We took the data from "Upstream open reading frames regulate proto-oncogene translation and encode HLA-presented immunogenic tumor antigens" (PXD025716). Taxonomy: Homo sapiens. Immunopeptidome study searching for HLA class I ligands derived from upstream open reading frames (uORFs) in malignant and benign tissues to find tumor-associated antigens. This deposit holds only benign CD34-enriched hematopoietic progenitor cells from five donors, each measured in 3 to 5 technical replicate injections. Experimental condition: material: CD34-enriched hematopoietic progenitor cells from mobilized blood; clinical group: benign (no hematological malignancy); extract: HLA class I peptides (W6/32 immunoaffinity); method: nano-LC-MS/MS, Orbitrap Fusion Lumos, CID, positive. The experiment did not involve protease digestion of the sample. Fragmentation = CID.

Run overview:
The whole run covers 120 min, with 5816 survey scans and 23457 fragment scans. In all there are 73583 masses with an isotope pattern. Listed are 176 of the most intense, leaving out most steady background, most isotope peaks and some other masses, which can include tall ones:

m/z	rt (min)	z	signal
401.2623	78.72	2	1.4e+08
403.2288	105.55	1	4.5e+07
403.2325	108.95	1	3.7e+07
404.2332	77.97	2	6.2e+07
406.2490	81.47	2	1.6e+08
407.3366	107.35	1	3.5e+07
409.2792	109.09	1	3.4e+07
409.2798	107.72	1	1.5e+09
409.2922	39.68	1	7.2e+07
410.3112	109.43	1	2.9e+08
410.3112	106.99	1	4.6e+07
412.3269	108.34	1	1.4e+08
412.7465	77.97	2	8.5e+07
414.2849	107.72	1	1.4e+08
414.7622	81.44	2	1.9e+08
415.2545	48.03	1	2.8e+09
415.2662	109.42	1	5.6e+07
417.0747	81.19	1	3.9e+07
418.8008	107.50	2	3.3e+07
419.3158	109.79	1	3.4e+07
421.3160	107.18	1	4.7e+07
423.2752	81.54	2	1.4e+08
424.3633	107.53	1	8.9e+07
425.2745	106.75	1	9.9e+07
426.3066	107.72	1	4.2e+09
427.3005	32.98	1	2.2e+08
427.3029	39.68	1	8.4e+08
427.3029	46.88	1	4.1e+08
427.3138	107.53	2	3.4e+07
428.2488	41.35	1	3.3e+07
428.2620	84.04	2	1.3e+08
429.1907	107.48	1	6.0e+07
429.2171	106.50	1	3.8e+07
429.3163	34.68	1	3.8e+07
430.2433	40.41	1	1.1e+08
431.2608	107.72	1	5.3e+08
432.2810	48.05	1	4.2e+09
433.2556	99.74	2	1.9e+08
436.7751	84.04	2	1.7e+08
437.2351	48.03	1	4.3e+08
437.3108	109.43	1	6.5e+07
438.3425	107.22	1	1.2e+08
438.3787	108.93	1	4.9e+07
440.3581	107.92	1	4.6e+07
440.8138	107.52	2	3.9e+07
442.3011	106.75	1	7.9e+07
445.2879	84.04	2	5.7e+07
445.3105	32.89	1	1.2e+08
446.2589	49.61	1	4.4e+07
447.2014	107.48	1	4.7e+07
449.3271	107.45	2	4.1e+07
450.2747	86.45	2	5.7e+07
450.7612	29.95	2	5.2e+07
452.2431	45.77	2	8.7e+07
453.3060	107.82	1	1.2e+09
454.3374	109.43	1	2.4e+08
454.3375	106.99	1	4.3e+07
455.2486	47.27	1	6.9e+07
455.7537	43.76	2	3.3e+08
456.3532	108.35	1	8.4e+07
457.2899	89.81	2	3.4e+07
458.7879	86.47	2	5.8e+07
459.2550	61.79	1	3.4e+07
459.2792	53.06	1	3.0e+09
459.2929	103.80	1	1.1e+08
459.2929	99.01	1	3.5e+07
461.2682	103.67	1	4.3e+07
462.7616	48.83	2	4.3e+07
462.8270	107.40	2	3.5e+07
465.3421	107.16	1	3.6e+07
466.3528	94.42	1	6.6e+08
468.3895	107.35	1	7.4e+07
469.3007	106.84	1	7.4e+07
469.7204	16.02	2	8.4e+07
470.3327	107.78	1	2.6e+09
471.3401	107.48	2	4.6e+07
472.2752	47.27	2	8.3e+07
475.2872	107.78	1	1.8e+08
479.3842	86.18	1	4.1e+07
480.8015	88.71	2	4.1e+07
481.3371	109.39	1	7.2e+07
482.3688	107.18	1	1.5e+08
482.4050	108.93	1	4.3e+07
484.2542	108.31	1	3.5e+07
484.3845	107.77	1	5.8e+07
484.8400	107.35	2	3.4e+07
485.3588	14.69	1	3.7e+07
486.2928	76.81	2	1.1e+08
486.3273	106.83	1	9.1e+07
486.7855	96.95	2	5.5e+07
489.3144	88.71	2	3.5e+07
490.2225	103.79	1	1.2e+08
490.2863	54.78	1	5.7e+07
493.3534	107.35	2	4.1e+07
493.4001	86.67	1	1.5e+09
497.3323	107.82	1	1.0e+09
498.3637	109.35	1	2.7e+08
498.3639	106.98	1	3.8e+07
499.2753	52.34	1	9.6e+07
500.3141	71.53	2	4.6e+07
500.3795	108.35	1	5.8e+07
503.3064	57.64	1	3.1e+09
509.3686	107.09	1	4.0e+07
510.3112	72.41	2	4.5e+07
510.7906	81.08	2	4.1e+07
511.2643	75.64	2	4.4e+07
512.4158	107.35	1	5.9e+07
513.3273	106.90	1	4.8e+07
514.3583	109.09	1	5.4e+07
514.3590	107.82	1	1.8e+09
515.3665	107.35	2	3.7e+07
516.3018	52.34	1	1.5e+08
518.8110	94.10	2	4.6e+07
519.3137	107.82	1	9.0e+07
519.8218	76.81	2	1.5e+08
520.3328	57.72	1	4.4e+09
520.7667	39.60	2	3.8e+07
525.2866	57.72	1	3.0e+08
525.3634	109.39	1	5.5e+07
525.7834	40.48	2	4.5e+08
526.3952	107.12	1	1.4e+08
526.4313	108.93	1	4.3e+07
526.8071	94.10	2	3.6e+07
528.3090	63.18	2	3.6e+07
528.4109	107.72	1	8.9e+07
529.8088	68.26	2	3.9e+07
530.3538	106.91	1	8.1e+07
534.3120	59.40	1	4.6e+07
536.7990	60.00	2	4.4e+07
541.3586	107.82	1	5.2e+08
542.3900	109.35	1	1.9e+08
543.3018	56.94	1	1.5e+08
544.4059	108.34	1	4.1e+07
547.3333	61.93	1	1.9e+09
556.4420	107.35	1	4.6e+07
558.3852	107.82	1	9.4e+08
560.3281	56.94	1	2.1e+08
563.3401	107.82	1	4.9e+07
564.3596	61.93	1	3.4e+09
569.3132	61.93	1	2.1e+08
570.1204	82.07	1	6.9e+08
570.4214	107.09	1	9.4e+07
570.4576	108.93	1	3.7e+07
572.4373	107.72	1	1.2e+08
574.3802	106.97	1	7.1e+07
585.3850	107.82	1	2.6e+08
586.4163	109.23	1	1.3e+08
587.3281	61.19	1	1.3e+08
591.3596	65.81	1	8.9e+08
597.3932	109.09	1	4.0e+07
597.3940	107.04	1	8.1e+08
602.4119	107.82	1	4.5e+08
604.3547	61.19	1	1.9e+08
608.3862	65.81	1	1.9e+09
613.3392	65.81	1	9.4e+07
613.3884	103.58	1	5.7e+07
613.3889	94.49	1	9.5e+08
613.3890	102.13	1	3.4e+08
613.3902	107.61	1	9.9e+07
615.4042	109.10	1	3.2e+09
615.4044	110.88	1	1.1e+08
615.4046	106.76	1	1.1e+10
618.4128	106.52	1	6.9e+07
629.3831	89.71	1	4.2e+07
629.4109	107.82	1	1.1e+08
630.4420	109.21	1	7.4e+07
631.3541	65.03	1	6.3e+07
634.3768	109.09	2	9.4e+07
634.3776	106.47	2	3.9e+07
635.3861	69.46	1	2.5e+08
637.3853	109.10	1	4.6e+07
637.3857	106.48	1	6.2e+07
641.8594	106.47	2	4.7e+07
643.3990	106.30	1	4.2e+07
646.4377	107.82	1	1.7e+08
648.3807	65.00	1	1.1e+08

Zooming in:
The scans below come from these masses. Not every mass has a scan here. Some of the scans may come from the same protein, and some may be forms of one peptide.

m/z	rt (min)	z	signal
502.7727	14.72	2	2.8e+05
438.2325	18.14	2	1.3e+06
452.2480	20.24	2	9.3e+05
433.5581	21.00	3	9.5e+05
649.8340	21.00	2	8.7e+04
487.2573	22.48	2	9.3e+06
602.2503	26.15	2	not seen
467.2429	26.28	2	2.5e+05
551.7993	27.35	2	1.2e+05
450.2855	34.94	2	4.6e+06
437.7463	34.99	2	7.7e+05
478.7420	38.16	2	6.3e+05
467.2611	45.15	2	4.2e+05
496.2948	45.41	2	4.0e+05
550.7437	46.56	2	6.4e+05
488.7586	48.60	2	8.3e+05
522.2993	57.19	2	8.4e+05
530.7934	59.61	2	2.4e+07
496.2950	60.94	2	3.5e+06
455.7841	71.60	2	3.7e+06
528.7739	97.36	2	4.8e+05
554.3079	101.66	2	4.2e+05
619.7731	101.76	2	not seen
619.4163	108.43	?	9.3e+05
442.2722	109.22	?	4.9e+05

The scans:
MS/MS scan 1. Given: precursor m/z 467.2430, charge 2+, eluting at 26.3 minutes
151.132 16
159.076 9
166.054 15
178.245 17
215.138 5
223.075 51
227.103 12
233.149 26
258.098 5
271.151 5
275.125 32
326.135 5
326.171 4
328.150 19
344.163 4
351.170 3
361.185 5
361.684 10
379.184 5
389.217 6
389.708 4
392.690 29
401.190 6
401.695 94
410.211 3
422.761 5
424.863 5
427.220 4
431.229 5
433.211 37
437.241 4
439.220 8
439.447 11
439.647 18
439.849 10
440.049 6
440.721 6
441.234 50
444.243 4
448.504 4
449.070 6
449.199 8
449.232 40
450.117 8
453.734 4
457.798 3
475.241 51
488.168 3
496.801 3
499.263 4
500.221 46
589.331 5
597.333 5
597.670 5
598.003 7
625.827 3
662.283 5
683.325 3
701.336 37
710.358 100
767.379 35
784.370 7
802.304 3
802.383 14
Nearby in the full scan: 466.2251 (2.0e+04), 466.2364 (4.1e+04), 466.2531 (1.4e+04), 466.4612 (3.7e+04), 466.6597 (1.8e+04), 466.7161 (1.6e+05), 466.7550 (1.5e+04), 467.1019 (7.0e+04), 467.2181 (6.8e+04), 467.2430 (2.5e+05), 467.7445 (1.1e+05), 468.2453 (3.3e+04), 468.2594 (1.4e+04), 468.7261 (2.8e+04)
Assigned peaks: 233.149 (y2), 275.125 (b2), 475.241 (b4), 701.336 (b6), 351.170 (b6++), 802.383 (b7), 401.695 (b7++), 215.138 (y2-H2O), 441.234 (y4-H2O), 389.708 (y7-H2O++), 683.325 (b6-H2O), 784.370 (b7-H2O), 392.690 (b7-H2O++), 328.150 (internal PET), 427.220 (internal SLPE)
ID: HHSLPETL (good, 95%)
From: M-phase phosphoprotein 9 (MPHOSPH9, Q99550)
Apparently also in the isolation window: NRDNPLGM[+15.9949] [z=2] - 166.054 (y1), 223.075 (y2), 271.151 (b2), 433.211 (y4), 500.221 (b4), 662.283 (y6), 710.358 (b6), 767.379 (b7)

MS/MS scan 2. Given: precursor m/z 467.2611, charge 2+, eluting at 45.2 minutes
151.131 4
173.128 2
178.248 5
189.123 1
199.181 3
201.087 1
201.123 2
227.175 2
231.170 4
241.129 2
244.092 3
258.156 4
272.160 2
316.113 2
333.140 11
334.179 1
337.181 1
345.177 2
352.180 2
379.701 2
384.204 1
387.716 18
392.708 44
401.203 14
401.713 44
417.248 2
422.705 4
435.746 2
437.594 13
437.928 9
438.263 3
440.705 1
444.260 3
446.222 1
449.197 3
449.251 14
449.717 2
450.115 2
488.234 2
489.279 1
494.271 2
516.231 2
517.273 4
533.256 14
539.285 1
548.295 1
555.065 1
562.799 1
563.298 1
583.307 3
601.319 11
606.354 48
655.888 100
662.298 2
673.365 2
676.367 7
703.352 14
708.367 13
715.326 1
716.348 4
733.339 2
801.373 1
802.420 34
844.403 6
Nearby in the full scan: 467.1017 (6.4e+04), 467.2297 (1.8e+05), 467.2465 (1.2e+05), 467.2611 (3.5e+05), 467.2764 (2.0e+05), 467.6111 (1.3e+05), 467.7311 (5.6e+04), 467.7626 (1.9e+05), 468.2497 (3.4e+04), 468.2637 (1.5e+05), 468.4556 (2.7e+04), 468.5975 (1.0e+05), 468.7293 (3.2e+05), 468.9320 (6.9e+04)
Assigned peaks: 231.170 (y2), 417.248 (y3), 676.367 (y6), 258.156 (b2), 517.273 (b5), 703.352 (b6), 352.180 (b6++), 802.420 (b7), 401.713 (b7++), 241.129 (b2-NH3), 392.708 (b7-H2O++), 489.279 (a5)
ID: TRTGTWVL (firm, 98%)
From: Dimethylaniline monooxygenase [N-oxide-forming] 4 (FMO4, P31512)

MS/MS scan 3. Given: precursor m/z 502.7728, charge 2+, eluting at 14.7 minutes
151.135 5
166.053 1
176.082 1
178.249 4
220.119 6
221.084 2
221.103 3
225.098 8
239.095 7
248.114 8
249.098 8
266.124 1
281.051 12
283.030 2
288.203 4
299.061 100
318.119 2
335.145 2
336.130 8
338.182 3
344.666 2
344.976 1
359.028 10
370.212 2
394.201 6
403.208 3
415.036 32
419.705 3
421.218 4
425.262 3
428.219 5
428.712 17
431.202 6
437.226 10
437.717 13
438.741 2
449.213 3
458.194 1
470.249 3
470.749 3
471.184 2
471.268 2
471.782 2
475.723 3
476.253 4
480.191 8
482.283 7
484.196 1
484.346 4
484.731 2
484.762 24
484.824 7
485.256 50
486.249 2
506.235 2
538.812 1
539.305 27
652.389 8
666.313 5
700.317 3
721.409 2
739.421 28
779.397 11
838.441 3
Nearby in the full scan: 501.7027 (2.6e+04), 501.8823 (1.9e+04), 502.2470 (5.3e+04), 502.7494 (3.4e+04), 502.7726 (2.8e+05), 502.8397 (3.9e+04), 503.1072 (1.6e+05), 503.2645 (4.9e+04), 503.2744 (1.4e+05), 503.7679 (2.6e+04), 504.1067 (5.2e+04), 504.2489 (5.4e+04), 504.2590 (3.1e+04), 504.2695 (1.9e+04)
Assigned peaks: 288.203 (y2), 425.262 (y3), 482.283 (y4), 539.305 (y5), 652.389 (y6), 739.421 (y7), 370.212 (y7++), 438.741 (y8++), 266.124 (b2), 437.226 (b8++), 721.409 (y7-H2O), 248.114 (b2-H2O), 249.098 (b2-NH3), 335.145 (b3-H2O), 336.130 (b3-NH3), 449.213 (b4-NH3), 506.235 (b5-NH3), 700.317 (b7-NH3), 428.219 (b8-H2O++), 428.712 (b8-NH3++), 338.182 (internal HSL)
ID: QHSLGGHRL (firm, 99%)
From: Speckle targeted PIP5K1A-regulated poly(A) polymerase (TUT1, Q9H6E5)

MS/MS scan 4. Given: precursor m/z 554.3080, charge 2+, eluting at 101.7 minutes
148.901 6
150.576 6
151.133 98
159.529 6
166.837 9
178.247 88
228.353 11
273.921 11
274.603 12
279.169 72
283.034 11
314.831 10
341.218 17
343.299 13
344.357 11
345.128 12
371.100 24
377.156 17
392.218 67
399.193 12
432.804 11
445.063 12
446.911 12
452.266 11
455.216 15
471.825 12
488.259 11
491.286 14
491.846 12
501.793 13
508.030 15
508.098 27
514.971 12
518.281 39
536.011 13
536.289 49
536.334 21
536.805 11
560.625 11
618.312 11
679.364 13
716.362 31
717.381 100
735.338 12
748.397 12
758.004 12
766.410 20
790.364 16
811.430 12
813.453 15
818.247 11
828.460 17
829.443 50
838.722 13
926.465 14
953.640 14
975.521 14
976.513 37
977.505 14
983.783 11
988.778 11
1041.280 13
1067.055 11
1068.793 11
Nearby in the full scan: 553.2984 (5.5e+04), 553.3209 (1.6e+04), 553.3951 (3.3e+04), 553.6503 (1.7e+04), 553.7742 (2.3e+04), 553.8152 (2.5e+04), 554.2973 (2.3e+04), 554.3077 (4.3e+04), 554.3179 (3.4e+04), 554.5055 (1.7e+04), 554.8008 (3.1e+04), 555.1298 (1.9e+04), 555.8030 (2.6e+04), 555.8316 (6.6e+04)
Assigned peaks: nothing assigned
ID: unknown

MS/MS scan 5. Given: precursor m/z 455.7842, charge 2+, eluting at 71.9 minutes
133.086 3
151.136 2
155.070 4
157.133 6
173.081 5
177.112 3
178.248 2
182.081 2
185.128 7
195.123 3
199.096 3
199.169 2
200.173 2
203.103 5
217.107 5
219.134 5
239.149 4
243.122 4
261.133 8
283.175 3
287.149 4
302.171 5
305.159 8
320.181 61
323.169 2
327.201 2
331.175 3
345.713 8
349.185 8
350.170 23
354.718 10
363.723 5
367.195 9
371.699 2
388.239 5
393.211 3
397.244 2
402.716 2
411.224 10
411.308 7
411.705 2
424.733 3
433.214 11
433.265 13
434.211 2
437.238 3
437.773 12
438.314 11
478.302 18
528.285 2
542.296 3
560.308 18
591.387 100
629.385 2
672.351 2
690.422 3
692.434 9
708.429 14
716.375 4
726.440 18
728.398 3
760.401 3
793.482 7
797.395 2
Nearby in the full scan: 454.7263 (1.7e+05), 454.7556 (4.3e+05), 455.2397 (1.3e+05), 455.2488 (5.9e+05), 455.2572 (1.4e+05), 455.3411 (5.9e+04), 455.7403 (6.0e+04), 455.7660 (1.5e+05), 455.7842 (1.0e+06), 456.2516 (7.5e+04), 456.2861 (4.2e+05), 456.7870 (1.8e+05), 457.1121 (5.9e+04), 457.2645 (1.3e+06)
Assigned peaks: 219.134 (y2), 320.181 (y3), 433.265 (y4), 629.385 (y6), 726.440 (y7), 185.128 (b2), 478.302 (b5), 591.387 (b6), 692.434 (b7), 793.482 (b8), 302.171 (y3-H2O), 708.429 (y7-H2O), 157.133 (a2), 203.103 (internal TT)
ID: ALPPVLTTV (firm, 99%)
From: La-related protein 1 (LARP1, Q6PKG0)

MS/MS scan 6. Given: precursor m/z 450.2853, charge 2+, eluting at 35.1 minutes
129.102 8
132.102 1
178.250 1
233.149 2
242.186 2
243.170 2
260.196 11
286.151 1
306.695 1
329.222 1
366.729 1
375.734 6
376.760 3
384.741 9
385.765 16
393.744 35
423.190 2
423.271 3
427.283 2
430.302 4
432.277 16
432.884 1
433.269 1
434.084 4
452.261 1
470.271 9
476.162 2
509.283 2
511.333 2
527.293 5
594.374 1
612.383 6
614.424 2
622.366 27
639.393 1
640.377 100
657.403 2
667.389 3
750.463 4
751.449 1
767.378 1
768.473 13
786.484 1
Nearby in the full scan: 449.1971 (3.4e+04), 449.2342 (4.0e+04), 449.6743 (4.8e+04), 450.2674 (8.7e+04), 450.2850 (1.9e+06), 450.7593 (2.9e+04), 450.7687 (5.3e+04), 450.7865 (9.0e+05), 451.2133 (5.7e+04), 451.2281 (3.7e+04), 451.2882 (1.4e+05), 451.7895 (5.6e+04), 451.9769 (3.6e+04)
Assigned peaks: 132.102 (y1), 260.196 (y2), 430.302 (y4), 614.424 (y6), 385.765 (y7++), 286.151 (b2), 470.271 (b4), 527.293 (b5), 640.377 (b6), 768.473 (b7), 384.741 (b7++), 242.186 (y2-H2O), 243.170 (y2-NH3), 452.261 (b4-H2O), 509.283 (b5-H2O), 622.366 (b6-H2O), 750.463 (b7-H2O), 751.449 (b7-NH3), 375.734 (b7-H2O++), 612.383 (a6)
ID: ERAIGLKL (firm, 99%)
From: Endothelial differentiation-related factor 1 (EDF1, O60869)

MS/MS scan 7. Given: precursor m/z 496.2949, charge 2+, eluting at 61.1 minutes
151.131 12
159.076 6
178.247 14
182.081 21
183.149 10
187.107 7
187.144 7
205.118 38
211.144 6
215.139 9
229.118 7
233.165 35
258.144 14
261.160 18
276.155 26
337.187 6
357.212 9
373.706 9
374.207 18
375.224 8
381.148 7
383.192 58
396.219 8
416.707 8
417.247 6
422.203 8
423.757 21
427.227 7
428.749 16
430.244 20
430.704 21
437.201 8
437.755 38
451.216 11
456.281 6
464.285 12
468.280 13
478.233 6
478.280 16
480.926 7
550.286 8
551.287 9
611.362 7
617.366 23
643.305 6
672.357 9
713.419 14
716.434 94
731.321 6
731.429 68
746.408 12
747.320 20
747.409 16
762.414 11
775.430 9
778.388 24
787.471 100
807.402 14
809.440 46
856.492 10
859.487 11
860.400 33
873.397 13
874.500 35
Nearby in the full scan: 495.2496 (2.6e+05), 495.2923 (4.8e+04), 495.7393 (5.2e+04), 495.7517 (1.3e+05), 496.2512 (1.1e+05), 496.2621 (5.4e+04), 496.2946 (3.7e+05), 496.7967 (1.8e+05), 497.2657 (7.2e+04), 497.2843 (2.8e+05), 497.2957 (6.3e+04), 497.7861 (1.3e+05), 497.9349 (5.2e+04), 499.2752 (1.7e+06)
Assigned peaks: 205.118 (y2), 276.155 (y3), 375.224 (y4), 731.429 (y7), 261.160 (b2), 617.366 (b5), 716.434 (b6), 787.471 (b7), 874.500 (b8), 437.755 (b8++), 187.107 (y2-H2O), 258.144 (y3-H2O), 357.212 (y4-H2O), 713.419 (y7-H2O), 856.492 (b8-H2O), 428.749 (b8-H2O++), 233.165 (a2), 159.076 (internal AS), 229.118 (internal DL), 456.281 (internal KDLV)
ID: FLKDLVASV (firm, 99%)
From: Dr1-associated corepressor (DRAP1, Q14919)

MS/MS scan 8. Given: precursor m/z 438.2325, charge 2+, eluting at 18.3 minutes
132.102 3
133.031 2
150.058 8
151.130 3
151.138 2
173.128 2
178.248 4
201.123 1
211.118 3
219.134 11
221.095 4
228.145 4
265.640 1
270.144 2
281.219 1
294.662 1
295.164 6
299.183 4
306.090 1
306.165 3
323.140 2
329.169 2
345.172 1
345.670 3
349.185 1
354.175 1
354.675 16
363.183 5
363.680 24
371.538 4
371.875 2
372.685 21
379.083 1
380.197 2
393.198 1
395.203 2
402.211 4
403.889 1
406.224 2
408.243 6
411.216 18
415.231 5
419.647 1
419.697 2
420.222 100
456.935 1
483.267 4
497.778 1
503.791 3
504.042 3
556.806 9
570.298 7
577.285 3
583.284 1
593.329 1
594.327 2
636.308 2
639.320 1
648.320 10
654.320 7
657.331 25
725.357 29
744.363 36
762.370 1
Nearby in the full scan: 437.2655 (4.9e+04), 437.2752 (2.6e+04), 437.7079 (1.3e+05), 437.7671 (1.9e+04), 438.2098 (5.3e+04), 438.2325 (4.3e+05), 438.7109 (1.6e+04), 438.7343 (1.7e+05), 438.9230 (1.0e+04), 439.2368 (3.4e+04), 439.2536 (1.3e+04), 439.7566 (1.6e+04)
Assigned peaks: 132.102 (y1), 219.134 (y2), 306.165 (y3), 393.198 (y4), 577.285 (y6), 648.320 (y7), 228.145 (b2), 299.183 (b3), 483.267 (b5), 570.298 (b6), 657.331 (b7), 329.169 (b7++), 744.363 (b8), 372.685 (b8++), 201.123 (y2-H2O), 211.118 (b2-NH3), 639.320 (b7-H2O), 363.680 (b8-H2O++)
ID: ARAPSSSSL (firm, 99%)
From: DnaJ homolog subfamily C member 21 (DNAJC21, Q5F1R6)

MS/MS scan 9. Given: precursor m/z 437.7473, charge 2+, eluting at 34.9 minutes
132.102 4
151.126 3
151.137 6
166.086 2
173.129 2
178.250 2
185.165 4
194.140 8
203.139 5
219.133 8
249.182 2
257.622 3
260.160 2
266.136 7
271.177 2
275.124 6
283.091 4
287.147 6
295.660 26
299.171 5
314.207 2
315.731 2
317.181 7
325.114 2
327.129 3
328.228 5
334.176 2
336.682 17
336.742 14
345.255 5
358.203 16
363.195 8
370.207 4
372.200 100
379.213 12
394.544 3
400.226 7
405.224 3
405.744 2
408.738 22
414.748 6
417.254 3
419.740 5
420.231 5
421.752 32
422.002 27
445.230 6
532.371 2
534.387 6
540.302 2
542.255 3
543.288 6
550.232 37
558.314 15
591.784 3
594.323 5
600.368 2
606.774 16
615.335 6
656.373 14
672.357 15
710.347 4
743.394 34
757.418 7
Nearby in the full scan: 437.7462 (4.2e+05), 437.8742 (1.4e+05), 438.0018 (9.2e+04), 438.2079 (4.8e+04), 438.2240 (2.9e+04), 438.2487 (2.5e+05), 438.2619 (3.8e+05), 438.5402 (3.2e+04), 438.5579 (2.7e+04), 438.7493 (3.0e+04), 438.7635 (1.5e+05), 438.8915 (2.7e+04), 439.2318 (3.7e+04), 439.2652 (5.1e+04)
Assigned peaks: 132.102 (y1), 203.139 (y2), 260.160 (y3), 317.181 (y4), 600.368 (y7), 275.124 (b2), 445.230 (b4), 558.314 (b5), 615.335 (b6), 672.357 (b7), 336.682 (b7++), 743.394 (b8), 372.200 (b8++), 299.171 (y4-H2O), 540.302 (b5-H2O), 363.195 (b8-H2O++)
ID: HHGLLGGAL (firm, 99%)
From: Ubiquitin-conjugating enzyme E2 J2 (UBE2J2, Q8N2K1)

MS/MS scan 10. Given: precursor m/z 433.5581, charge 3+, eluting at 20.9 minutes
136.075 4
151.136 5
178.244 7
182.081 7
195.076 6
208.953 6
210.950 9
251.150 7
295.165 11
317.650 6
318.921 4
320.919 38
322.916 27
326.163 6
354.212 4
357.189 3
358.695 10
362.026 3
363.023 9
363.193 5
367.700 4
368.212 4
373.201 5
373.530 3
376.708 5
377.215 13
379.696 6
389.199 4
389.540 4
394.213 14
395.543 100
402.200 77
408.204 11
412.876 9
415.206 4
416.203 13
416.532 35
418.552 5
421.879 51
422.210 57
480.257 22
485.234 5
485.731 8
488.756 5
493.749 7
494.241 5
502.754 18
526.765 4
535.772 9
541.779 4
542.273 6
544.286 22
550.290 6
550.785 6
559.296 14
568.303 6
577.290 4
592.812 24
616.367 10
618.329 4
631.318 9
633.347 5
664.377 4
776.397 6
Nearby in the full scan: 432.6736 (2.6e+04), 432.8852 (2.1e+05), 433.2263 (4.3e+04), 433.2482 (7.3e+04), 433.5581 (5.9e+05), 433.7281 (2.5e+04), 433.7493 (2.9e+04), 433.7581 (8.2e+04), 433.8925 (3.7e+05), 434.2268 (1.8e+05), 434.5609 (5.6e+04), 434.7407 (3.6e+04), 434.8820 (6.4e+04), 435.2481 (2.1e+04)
Assigned peaks: 182.081 (y1), 295.165 (y2), 631.318 (y5), 394.213 (y6++), 480.257 (y8++), 544.286 (y9++), 363.193 (y9+++), 592.812 (y10++), 395.543 (y10+++), 502.754 (b9++), 559.296 (b10++), 535.772 (y9-NH3++), 195.076 (b2-NH3), 326.163 (b6-NH3++), 493.749 (b9-H2O++), 550.290 (b10-H2O++), 550.785 (b10-NH3++), 136.075 (Y immonium)
ID: NPQTARQAHLY (firm, 99%)
From: Pyruvate kinase PKM (PKM, P14618)

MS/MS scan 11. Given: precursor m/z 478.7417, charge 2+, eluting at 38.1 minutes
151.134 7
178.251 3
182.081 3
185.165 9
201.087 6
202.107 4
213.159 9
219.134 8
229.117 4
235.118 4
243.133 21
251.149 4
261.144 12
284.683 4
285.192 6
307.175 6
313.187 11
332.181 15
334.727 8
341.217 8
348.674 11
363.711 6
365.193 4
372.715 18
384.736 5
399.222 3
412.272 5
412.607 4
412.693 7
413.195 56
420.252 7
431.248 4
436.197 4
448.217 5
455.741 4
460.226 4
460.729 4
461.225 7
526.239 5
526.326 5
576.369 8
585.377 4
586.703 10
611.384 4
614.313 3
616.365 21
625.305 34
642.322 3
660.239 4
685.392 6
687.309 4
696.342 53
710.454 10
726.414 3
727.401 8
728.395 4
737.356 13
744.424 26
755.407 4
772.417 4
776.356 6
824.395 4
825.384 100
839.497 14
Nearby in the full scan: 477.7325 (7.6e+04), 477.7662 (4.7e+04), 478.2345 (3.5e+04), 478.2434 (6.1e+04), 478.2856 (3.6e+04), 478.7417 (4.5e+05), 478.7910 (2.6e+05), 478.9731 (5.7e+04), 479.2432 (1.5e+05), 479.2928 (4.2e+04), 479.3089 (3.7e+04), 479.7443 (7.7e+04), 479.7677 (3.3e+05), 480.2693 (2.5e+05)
Assigned peaks: 261.144 (y2), 332.181 (y3), 431.248 (y4), 526.239 (b5), 625.305 (b6), 696.342 (b7), 348.674 (b7++), 825.384 (b8), 413.195 (b8++), 243.133 (y2-H2O), 201.087 (internal AE)
ID: [-17.0265]-QRSGNVAEL (firm, 99%)
From: Nuclear autoantigenic sperm protein (NASP, P49321)
Apparently also in the isolation window: VLQGKLAEV [z=2] - 213.159 (b2), 341.217 (b3), 616.365 (y6), 710.454 (b7), 744.424 (y7), 839.497 (b8)

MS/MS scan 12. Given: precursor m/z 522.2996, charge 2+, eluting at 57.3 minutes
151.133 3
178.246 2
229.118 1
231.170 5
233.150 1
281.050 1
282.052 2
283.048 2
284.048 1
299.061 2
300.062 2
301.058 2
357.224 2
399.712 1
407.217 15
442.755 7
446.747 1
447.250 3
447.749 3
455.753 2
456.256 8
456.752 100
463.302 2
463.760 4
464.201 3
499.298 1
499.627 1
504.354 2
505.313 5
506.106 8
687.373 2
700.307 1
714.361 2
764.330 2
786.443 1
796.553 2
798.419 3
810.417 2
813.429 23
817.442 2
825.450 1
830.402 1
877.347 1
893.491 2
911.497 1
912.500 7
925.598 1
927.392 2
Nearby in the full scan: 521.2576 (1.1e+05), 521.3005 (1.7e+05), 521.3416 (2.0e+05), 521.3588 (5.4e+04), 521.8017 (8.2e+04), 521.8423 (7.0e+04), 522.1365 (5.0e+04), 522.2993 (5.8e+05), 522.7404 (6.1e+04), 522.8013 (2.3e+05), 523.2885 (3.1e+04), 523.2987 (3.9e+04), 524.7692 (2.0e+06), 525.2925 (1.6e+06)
Assigned peaks: 231.170 (y2), 687.373 (y6), 786.443 (y7), 357.224 (b3), 714.361 (b6), 813.429 (b7), 407.217 (b7++), 912.500 (b8), 456.752 (b8++), 447.749 (b8-H2O++), 229.118 (internal EV)
ID: TRVPMEVVL (firm, 99%)
From: Serine/threonine-protein kinase pim-1 (PIM1, P11309)

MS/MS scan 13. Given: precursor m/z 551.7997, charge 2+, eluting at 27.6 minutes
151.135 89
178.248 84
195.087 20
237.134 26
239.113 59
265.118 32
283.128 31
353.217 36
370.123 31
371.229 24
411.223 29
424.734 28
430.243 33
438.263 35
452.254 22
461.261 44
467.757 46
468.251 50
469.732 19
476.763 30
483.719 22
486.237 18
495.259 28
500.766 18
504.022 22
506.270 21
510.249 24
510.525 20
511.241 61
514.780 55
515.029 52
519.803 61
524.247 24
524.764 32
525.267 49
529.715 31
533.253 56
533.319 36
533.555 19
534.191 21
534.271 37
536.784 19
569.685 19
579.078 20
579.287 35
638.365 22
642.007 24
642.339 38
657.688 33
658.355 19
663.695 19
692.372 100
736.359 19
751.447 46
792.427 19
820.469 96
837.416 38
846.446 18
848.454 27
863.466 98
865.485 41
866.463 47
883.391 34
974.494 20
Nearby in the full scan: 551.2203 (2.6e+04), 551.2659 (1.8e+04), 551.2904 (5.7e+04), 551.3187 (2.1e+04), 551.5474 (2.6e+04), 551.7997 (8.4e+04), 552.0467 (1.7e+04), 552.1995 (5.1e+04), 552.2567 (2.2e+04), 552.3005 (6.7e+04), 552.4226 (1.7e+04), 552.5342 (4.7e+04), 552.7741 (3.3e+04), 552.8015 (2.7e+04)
Assigned peaks: 283.128 (y2), 411.223 (y3), 866.463 (y7), 237.134 (b2), 579.287 (b5), 692.372 (b6), 820.469 (b7), 461.261 (b8++), 265.118 (y2-H2O), 848.454 (y7-H2O), 452.254 (b8-H2O++)
ID: HVENVIKTY (firm, 99%)
From: Serine/threonine-protein kinase LATS2 (LATS2, Q9NRM7)

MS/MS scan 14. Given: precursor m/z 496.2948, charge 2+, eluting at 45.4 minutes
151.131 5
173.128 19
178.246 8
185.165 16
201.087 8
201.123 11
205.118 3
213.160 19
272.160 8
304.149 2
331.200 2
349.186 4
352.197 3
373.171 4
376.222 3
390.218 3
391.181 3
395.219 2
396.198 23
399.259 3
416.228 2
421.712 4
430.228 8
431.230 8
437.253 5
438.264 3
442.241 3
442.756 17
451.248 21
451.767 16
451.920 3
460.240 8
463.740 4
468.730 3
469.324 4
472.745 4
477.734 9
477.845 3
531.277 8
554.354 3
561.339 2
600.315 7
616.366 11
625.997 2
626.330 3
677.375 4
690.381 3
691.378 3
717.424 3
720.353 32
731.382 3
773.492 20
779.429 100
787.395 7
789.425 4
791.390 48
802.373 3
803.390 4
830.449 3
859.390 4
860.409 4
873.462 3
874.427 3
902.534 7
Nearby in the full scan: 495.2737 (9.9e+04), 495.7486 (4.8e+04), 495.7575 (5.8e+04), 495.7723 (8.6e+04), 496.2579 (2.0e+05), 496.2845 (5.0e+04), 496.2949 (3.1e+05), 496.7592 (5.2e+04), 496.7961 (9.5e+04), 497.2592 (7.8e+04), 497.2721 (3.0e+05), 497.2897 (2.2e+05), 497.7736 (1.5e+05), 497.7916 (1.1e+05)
Assigned peaks: 616.366 (y6), 779.429 (y7), 390.218 (y7++), 213.160 (b2), 376.222 (b3), 561.339 (b5), 773.492 (b7), 902.534 (b8), 451.767 (b8++), 201.087 (y2-H2O), 185.165 (a2), 349.186 (internal YGK)
ID: VLYGKLVEA (firm, 99%)
From: Bifunctional 3'-5' exonuclease/ATP-dependent helicase WRN (WRN, Q14191)
Apparently also in the isolation window: THIFTSDGL [z=2] - 304.149 (y3), 352.197 (b3), 391.181 (y4), 600.315 (b5), 802.373 (b7), 859.390 (b8)

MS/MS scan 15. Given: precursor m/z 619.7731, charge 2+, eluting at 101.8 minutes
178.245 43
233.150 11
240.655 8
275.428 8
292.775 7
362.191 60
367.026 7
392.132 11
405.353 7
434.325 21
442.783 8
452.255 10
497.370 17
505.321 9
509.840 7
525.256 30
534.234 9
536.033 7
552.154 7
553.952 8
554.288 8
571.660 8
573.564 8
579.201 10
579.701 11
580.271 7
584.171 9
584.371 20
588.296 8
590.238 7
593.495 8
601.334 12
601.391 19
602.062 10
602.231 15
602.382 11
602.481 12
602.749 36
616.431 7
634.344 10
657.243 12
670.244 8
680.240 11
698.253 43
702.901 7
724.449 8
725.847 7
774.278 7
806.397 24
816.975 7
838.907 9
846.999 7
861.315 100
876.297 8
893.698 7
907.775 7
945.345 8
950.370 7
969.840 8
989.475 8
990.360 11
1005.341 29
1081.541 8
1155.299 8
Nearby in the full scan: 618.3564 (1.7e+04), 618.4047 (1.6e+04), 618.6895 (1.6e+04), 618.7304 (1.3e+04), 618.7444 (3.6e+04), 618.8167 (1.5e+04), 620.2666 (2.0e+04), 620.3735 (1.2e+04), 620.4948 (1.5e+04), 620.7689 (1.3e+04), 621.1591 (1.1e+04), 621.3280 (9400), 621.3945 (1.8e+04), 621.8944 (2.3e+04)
Assigned peaks: nothing assigned
ID: not identified

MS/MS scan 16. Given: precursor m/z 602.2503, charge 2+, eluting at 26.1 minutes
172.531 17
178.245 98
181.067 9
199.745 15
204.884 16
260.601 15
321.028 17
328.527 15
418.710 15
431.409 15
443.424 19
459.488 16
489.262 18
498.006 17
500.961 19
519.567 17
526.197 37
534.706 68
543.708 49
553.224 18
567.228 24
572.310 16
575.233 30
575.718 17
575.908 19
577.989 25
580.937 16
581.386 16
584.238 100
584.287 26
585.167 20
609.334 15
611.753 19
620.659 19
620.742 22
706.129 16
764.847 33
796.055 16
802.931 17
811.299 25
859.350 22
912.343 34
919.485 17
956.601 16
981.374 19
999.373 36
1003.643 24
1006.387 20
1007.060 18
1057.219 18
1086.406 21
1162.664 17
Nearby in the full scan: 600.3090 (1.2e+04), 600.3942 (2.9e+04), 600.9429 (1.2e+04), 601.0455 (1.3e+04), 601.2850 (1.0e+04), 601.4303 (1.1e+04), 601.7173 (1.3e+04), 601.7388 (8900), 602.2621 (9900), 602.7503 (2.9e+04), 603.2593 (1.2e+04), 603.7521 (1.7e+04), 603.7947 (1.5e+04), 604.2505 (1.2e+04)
Assigned peaks: 567.228 (b4), 811.299 (b6), 912.343 (b7), 999.373 (b8), 1086.406 (b9), 543.708 (b9++), 534.706 (b9-H2O++)
ID: WHDQDETSSV (firm, 98%)
From: La-related protein 1 (LARP1, Q6PKG0)

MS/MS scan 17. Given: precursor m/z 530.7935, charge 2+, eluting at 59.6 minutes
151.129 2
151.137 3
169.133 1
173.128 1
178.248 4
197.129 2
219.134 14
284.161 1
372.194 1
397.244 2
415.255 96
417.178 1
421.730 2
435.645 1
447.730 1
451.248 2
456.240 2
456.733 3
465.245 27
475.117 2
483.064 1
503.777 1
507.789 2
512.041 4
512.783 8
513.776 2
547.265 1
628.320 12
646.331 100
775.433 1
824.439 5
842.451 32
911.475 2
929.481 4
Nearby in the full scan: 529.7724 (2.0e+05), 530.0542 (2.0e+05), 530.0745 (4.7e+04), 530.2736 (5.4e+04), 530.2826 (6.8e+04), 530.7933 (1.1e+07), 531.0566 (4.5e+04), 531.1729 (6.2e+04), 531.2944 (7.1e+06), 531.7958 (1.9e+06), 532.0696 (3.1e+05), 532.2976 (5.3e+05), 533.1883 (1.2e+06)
Assigned peaks: 219.134 (y2), 415.255 (y4), 775.433 (y7), 547.265 (b4), 646.331 (b5), 372.194 (b6++), 842.451 (b7), 421.730 (b7++), 929.481 (b8), 465.245 (b8++), 397.244 (y4-H2O), 628.320 (b5-H2O), 824.439 (b7-H2O), 911.475 (b8-H2O), 456.240 (b8-H2O++), 456.733 (b8-NH3++), 169.133 (internal VP-CO), 197.129 (internal VP), 284.161 (internal PVS)
ID: ERFNVPVSL (firm, 99%)
From: SAP domain-containing ribonucleoprotein (SARNP, P82979)

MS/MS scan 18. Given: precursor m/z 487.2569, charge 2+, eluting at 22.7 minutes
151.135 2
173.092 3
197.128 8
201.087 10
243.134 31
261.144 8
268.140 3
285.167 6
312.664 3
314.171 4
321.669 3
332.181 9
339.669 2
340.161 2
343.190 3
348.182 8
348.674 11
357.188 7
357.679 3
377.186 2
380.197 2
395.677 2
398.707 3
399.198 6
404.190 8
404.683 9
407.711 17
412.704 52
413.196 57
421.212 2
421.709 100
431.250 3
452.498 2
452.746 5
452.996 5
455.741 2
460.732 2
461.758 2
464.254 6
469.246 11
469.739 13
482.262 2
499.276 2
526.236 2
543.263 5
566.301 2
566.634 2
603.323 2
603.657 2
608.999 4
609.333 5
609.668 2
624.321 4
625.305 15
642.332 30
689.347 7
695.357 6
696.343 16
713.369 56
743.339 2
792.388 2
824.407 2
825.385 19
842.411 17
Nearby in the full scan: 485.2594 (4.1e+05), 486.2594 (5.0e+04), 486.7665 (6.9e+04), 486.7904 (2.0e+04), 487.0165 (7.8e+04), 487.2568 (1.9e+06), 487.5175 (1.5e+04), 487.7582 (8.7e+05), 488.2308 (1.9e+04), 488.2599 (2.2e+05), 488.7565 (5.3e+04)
Against scan 11, the neutral mass is about 17.03 Da heavier. The peaks in common include that scan's y2, y3 and y4. Shifted by that mass, divided by the ion's charge: scan 11's b5 to 543.263, b6 to 642.332, b7 to 713.369, b7++ to 357.188, b8 to 842.411.
Assigned peaks: 261.144 (y2), 332.181 (y3), 431.250 (y4), 689.347 (y7), 285.167 (b2), 543.263 (b5), 642.332 (b6), 321.669 (b6++), 713.369 (b7), 357.188 (b7++), 842.411 (b8), 421.709 (b8++), 243.134 (y2-H2O), 314.171 (y3-H2O), 268.140 (b2-NH3), 526.236 (b5-NH3), 624.321 (b6-H2O), 625.305 (b6-NH3), 312.664 (b6-H2O++), 695.357 (b7-H2O), 696.343 (b7-NH3), 348.182 (b7-H2O++), 348.674 (b7-NH3++), 824.407 (b8-H2O), 825.385 (b8-NH3), 412.704 (b8-H2O++), 413.196 (b8-NH3++), 173.092 (internal AE-CO), 201.087 (internal AE)
ID: QRSGNVAEL (firm, 99%)
From: Nuclear autoantigenic sperm protein (NASP, P49321)

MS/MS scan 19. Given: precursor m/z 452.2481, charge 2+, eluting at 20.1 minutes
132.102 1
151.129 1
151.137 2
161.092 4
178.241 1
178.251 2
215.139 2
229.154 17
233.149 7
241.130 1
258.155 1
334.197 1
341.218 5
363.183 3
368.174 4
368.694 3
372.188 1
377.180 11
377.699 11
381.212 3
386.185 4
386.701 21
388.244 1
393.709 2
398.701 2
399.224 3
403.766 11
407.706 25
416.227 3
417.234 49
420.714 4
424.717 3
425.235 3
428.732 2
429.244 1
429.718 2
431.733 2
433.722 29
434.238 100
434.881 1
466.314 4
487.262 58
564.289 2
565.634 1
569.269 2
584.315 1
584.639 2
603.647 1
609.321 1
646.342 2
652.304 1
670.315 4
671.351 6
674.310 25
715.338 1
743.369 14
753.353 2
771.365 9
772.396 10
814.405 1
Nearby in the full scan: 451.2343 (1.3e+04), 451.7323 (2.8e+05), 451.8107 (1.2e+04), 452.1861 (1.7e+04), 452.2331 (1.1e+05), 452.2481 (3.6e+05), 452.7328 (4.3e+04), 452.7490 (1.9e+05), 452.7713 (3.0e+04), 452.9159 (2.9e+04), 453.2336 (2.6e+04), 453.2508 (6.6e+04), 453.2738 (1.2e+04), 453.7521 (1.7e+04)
Assigned peaks: 132.102 (y1), 233.149 (y2), 417.234 (y4), 646.342 (y7), 258.155 (b2), 416.227 (b4), 487.262 (b5), 584.315 (b6), 671.351 (b7), 772.396 (b8), 386.701 (b8++), 215.139 (y2-H2O), 399.224 (y4-H2O), 241.130 (b2-NH3), 377.699 (b8-H2O++)
ID: TRSAAPSTL (firm, 99%)
From: Signal recognition particle receptor subunit beta (SRPRB, Q9Y5M8)
Apparently also in the isolation window: SHVSGTTTL [z=2] - 334.197 (y3), 569.269 (b6), 670.315 (b7), 771.365 (b8)

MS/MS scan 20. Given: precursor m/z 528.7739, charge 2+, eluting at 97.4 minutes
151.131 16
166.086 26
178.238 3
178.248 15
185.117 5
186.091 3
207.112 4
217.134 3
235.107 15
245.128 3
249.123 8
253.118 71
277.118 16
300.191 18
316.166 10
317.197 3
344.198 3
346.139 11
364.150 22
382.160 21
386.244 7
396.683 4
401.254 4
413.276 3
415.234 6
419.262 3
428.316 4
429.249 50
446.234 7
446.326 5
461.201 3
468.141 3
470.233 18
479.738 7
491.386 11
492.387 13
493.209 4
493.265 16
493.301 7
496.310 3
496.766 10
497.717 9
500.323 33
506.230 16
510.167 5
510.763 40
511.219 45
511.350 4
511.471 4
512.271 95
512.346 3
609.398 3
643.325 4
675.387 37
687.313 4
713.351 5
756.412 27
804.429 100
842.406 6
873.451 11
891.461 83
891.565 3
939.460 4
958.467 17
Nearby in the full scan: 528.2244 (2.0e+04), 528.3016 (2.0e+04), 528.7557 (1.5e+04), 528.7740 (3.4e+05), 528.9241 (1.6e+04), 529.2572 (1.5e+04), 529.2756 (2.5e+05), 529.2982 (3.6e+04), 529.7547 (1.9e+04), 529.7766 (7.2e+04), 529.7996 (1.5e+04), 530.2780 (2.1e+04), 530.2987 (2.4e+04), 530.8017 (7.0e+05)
Assigned peaks: 166.086 (y1), 253.118 (y2), 382.160 (y3), 713.351 (y6), 344.198 (b3), 415.234 (b4), 675.387 (b6), 804.429 (b7), 891.461 (b8), 235.107 (y2-H2O), 364.150 (y3-H2O), 511.219 (y4-H2O), 842.406 (y7-H2O), 939.460 (y8-H2O), 873.451 (b8-H2O), 217.134 (internal PF-CO), 245.128 (internal PF), 249.123 (internal FE-CO), 277.118 (internal FE), 316.166 (internal PFA), 429.249 (internal PFAL)
ID: VPFALFESF (firm, 99%)
From: General transcription factor II-I (GTF2I, P78347)

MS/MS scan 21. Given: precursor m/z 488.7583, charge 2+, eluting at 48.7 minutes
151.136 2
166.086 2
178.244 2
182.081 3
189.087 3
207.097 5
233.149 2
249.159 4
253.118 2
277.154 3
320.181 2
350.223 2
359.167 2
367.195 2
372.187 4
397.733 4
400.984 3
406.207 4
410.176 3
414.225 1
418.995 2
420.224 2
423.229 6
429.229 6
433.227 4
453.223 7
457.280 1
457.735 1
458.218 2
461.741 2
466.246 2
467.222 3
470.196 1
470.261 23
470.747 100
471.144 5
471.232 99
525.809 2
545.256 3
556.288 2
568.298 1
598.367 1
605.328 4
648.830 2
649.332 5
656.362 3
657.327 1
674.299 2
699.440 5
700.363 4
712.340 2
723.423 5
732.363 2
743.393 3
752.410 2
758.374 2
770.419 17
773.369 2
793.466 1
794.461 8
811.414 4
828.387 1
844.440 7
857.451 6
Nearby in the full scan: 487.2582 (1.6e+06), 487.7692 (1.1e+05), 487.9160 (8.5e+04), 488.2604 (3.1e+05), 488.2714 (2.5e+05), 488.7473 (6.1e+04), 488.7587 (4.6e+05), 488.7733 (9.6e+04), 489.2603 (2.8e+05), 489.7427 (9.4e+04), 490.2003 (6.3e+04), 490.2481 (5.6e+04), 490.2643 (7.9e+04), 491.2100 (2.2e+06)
Assigned peaks: 207.097 (y2), 320.181 (y3), 568.298 (y5), 556.288 (b5), 770.419 (b7), 857.451 (b8), 429.229 (b8++), 189.087 (y2-H2O), 752.410 (b7-H2O), 420.224 (b8-H2O++)
ID: THGIFTIST (good, 90%)
From: Heat shock protein 105 kDa (HSPH1, Q92598)

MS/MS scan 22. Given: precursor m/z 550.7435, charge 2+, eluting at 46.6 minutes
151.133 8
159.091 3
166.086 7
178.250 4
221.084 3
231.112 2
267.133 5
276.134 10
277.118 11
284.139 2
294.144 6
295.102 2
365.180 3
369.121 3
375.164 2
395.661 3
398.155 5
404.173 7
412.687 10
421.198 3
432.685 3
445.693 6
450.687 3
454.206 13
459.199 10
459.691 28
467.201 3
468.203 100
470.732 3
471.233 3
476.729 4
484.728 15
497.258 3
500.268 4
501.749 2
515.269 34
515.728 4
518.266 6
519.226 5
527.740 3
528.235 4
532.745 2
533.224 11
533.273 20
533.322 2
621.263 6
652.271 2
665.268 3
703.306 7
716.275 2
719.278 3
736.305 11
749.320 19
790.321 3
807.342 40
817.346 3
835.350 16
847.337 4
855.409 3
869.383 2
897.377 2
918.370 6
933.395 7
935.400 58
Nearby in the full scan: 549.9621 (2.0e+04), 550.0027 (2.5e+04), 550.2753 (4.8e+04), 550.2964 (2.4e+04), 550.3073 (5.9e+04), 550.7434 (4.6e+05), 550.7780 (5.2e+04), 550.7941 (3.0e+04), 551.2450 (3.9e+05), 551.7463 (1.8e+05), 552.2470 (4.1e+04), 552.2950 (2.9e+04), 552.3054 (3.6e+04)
Assigned peaks: 166.086 (y1), 294.144 (y2), 365.180 (y3), 817.346 (y7), 284.139 (b2), 421.198 (b3), 665.268 (b5), 736.305 (b6), 807.342 (b7), 404.173 (b7++), 935.400 (b8), 468.203 (b8++), 276.134 (y2-H2O), 277.118 (y2-NH3), 897.377 (y8-NH3), 918.370 (b8-NH3), 459.199 (b8-H2O++), 459.691 (b8-NH3++), 621.263 (internal PHEDAA), 159.091 (W immonium)
ID: WPHEDAAQF (firm, 99%)
From: SRSF protein kinase 2 (SRPK2, P78362)

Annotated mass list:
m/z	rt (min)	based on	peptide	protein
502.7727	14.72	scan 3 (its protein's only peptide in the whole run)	QHSLGGHRL	TUT1 (rests on one peptide)
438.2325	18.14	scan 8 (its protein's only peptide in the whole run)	ARAPSSSSL	DNAJC21 (rests on one peptide)
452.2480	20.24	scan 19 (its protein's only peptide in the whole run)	TRSAAPSTL	SRPRB (rests on one peptide)
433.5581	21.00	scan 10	NPQTARQAHLY	PKM
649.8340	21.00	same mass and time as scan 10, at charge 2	NPQTARQAHLY	PKM
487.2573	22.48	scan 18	QRSGNVAEL	NASP
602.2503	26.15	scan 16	WHDQDETSSV	LARP1
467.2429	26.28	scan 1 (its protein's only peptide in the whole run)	HHSLPETL	MPHOSPH9 (rests on one peptide)
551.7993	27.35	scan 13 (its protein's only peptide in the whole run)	HVENVIKTY	LATS2 (rests on one peptide)
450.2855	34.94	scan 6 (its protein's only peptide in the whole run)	ERAIGLKL	EDF1 (rests on one peptide)
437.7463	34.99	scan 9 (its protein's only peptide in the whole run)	HHGLLGGAL	UBE2J2 (rests on one peptide)
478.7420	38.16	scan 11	[-17.0265]-QRSGNVAEL	NASP
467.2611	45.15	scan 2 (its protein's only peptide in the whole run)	TRTGTWVL	FMO4 (rests on one peptide)
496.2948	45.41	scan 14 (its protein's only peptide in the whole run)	VLYGKLVEA	WRN (rests on one peptide)
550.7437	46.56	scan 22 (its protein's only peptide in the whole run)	WPHEDAAQF	SRPK2 (rests on one peptide)
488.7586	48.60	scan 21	THGIFTIST	HSPH1
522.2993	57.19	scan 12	TRVPMEVVL	PIM1
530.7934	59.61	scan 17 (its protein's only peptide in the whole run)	ERFNVPVSL	SARNP (rests on one peptide)
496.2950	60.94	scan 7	FLKDLVASV	DRAP1
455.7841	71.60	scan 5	ALPPVLTTV	LARP1
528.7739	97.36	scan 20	VPFALFESF	GTF2I
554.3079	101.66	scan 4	unassigned	-
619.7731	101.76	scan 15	unassigned	-
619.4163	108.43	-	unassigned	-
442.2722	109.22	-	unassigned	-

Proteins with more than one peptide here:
- Scans 5 and 16: 2 peptides of La-related protein 1 (LARP1, Q6PKG0). These scans cover residues 131-139 and 316-325 of its 1096 residues.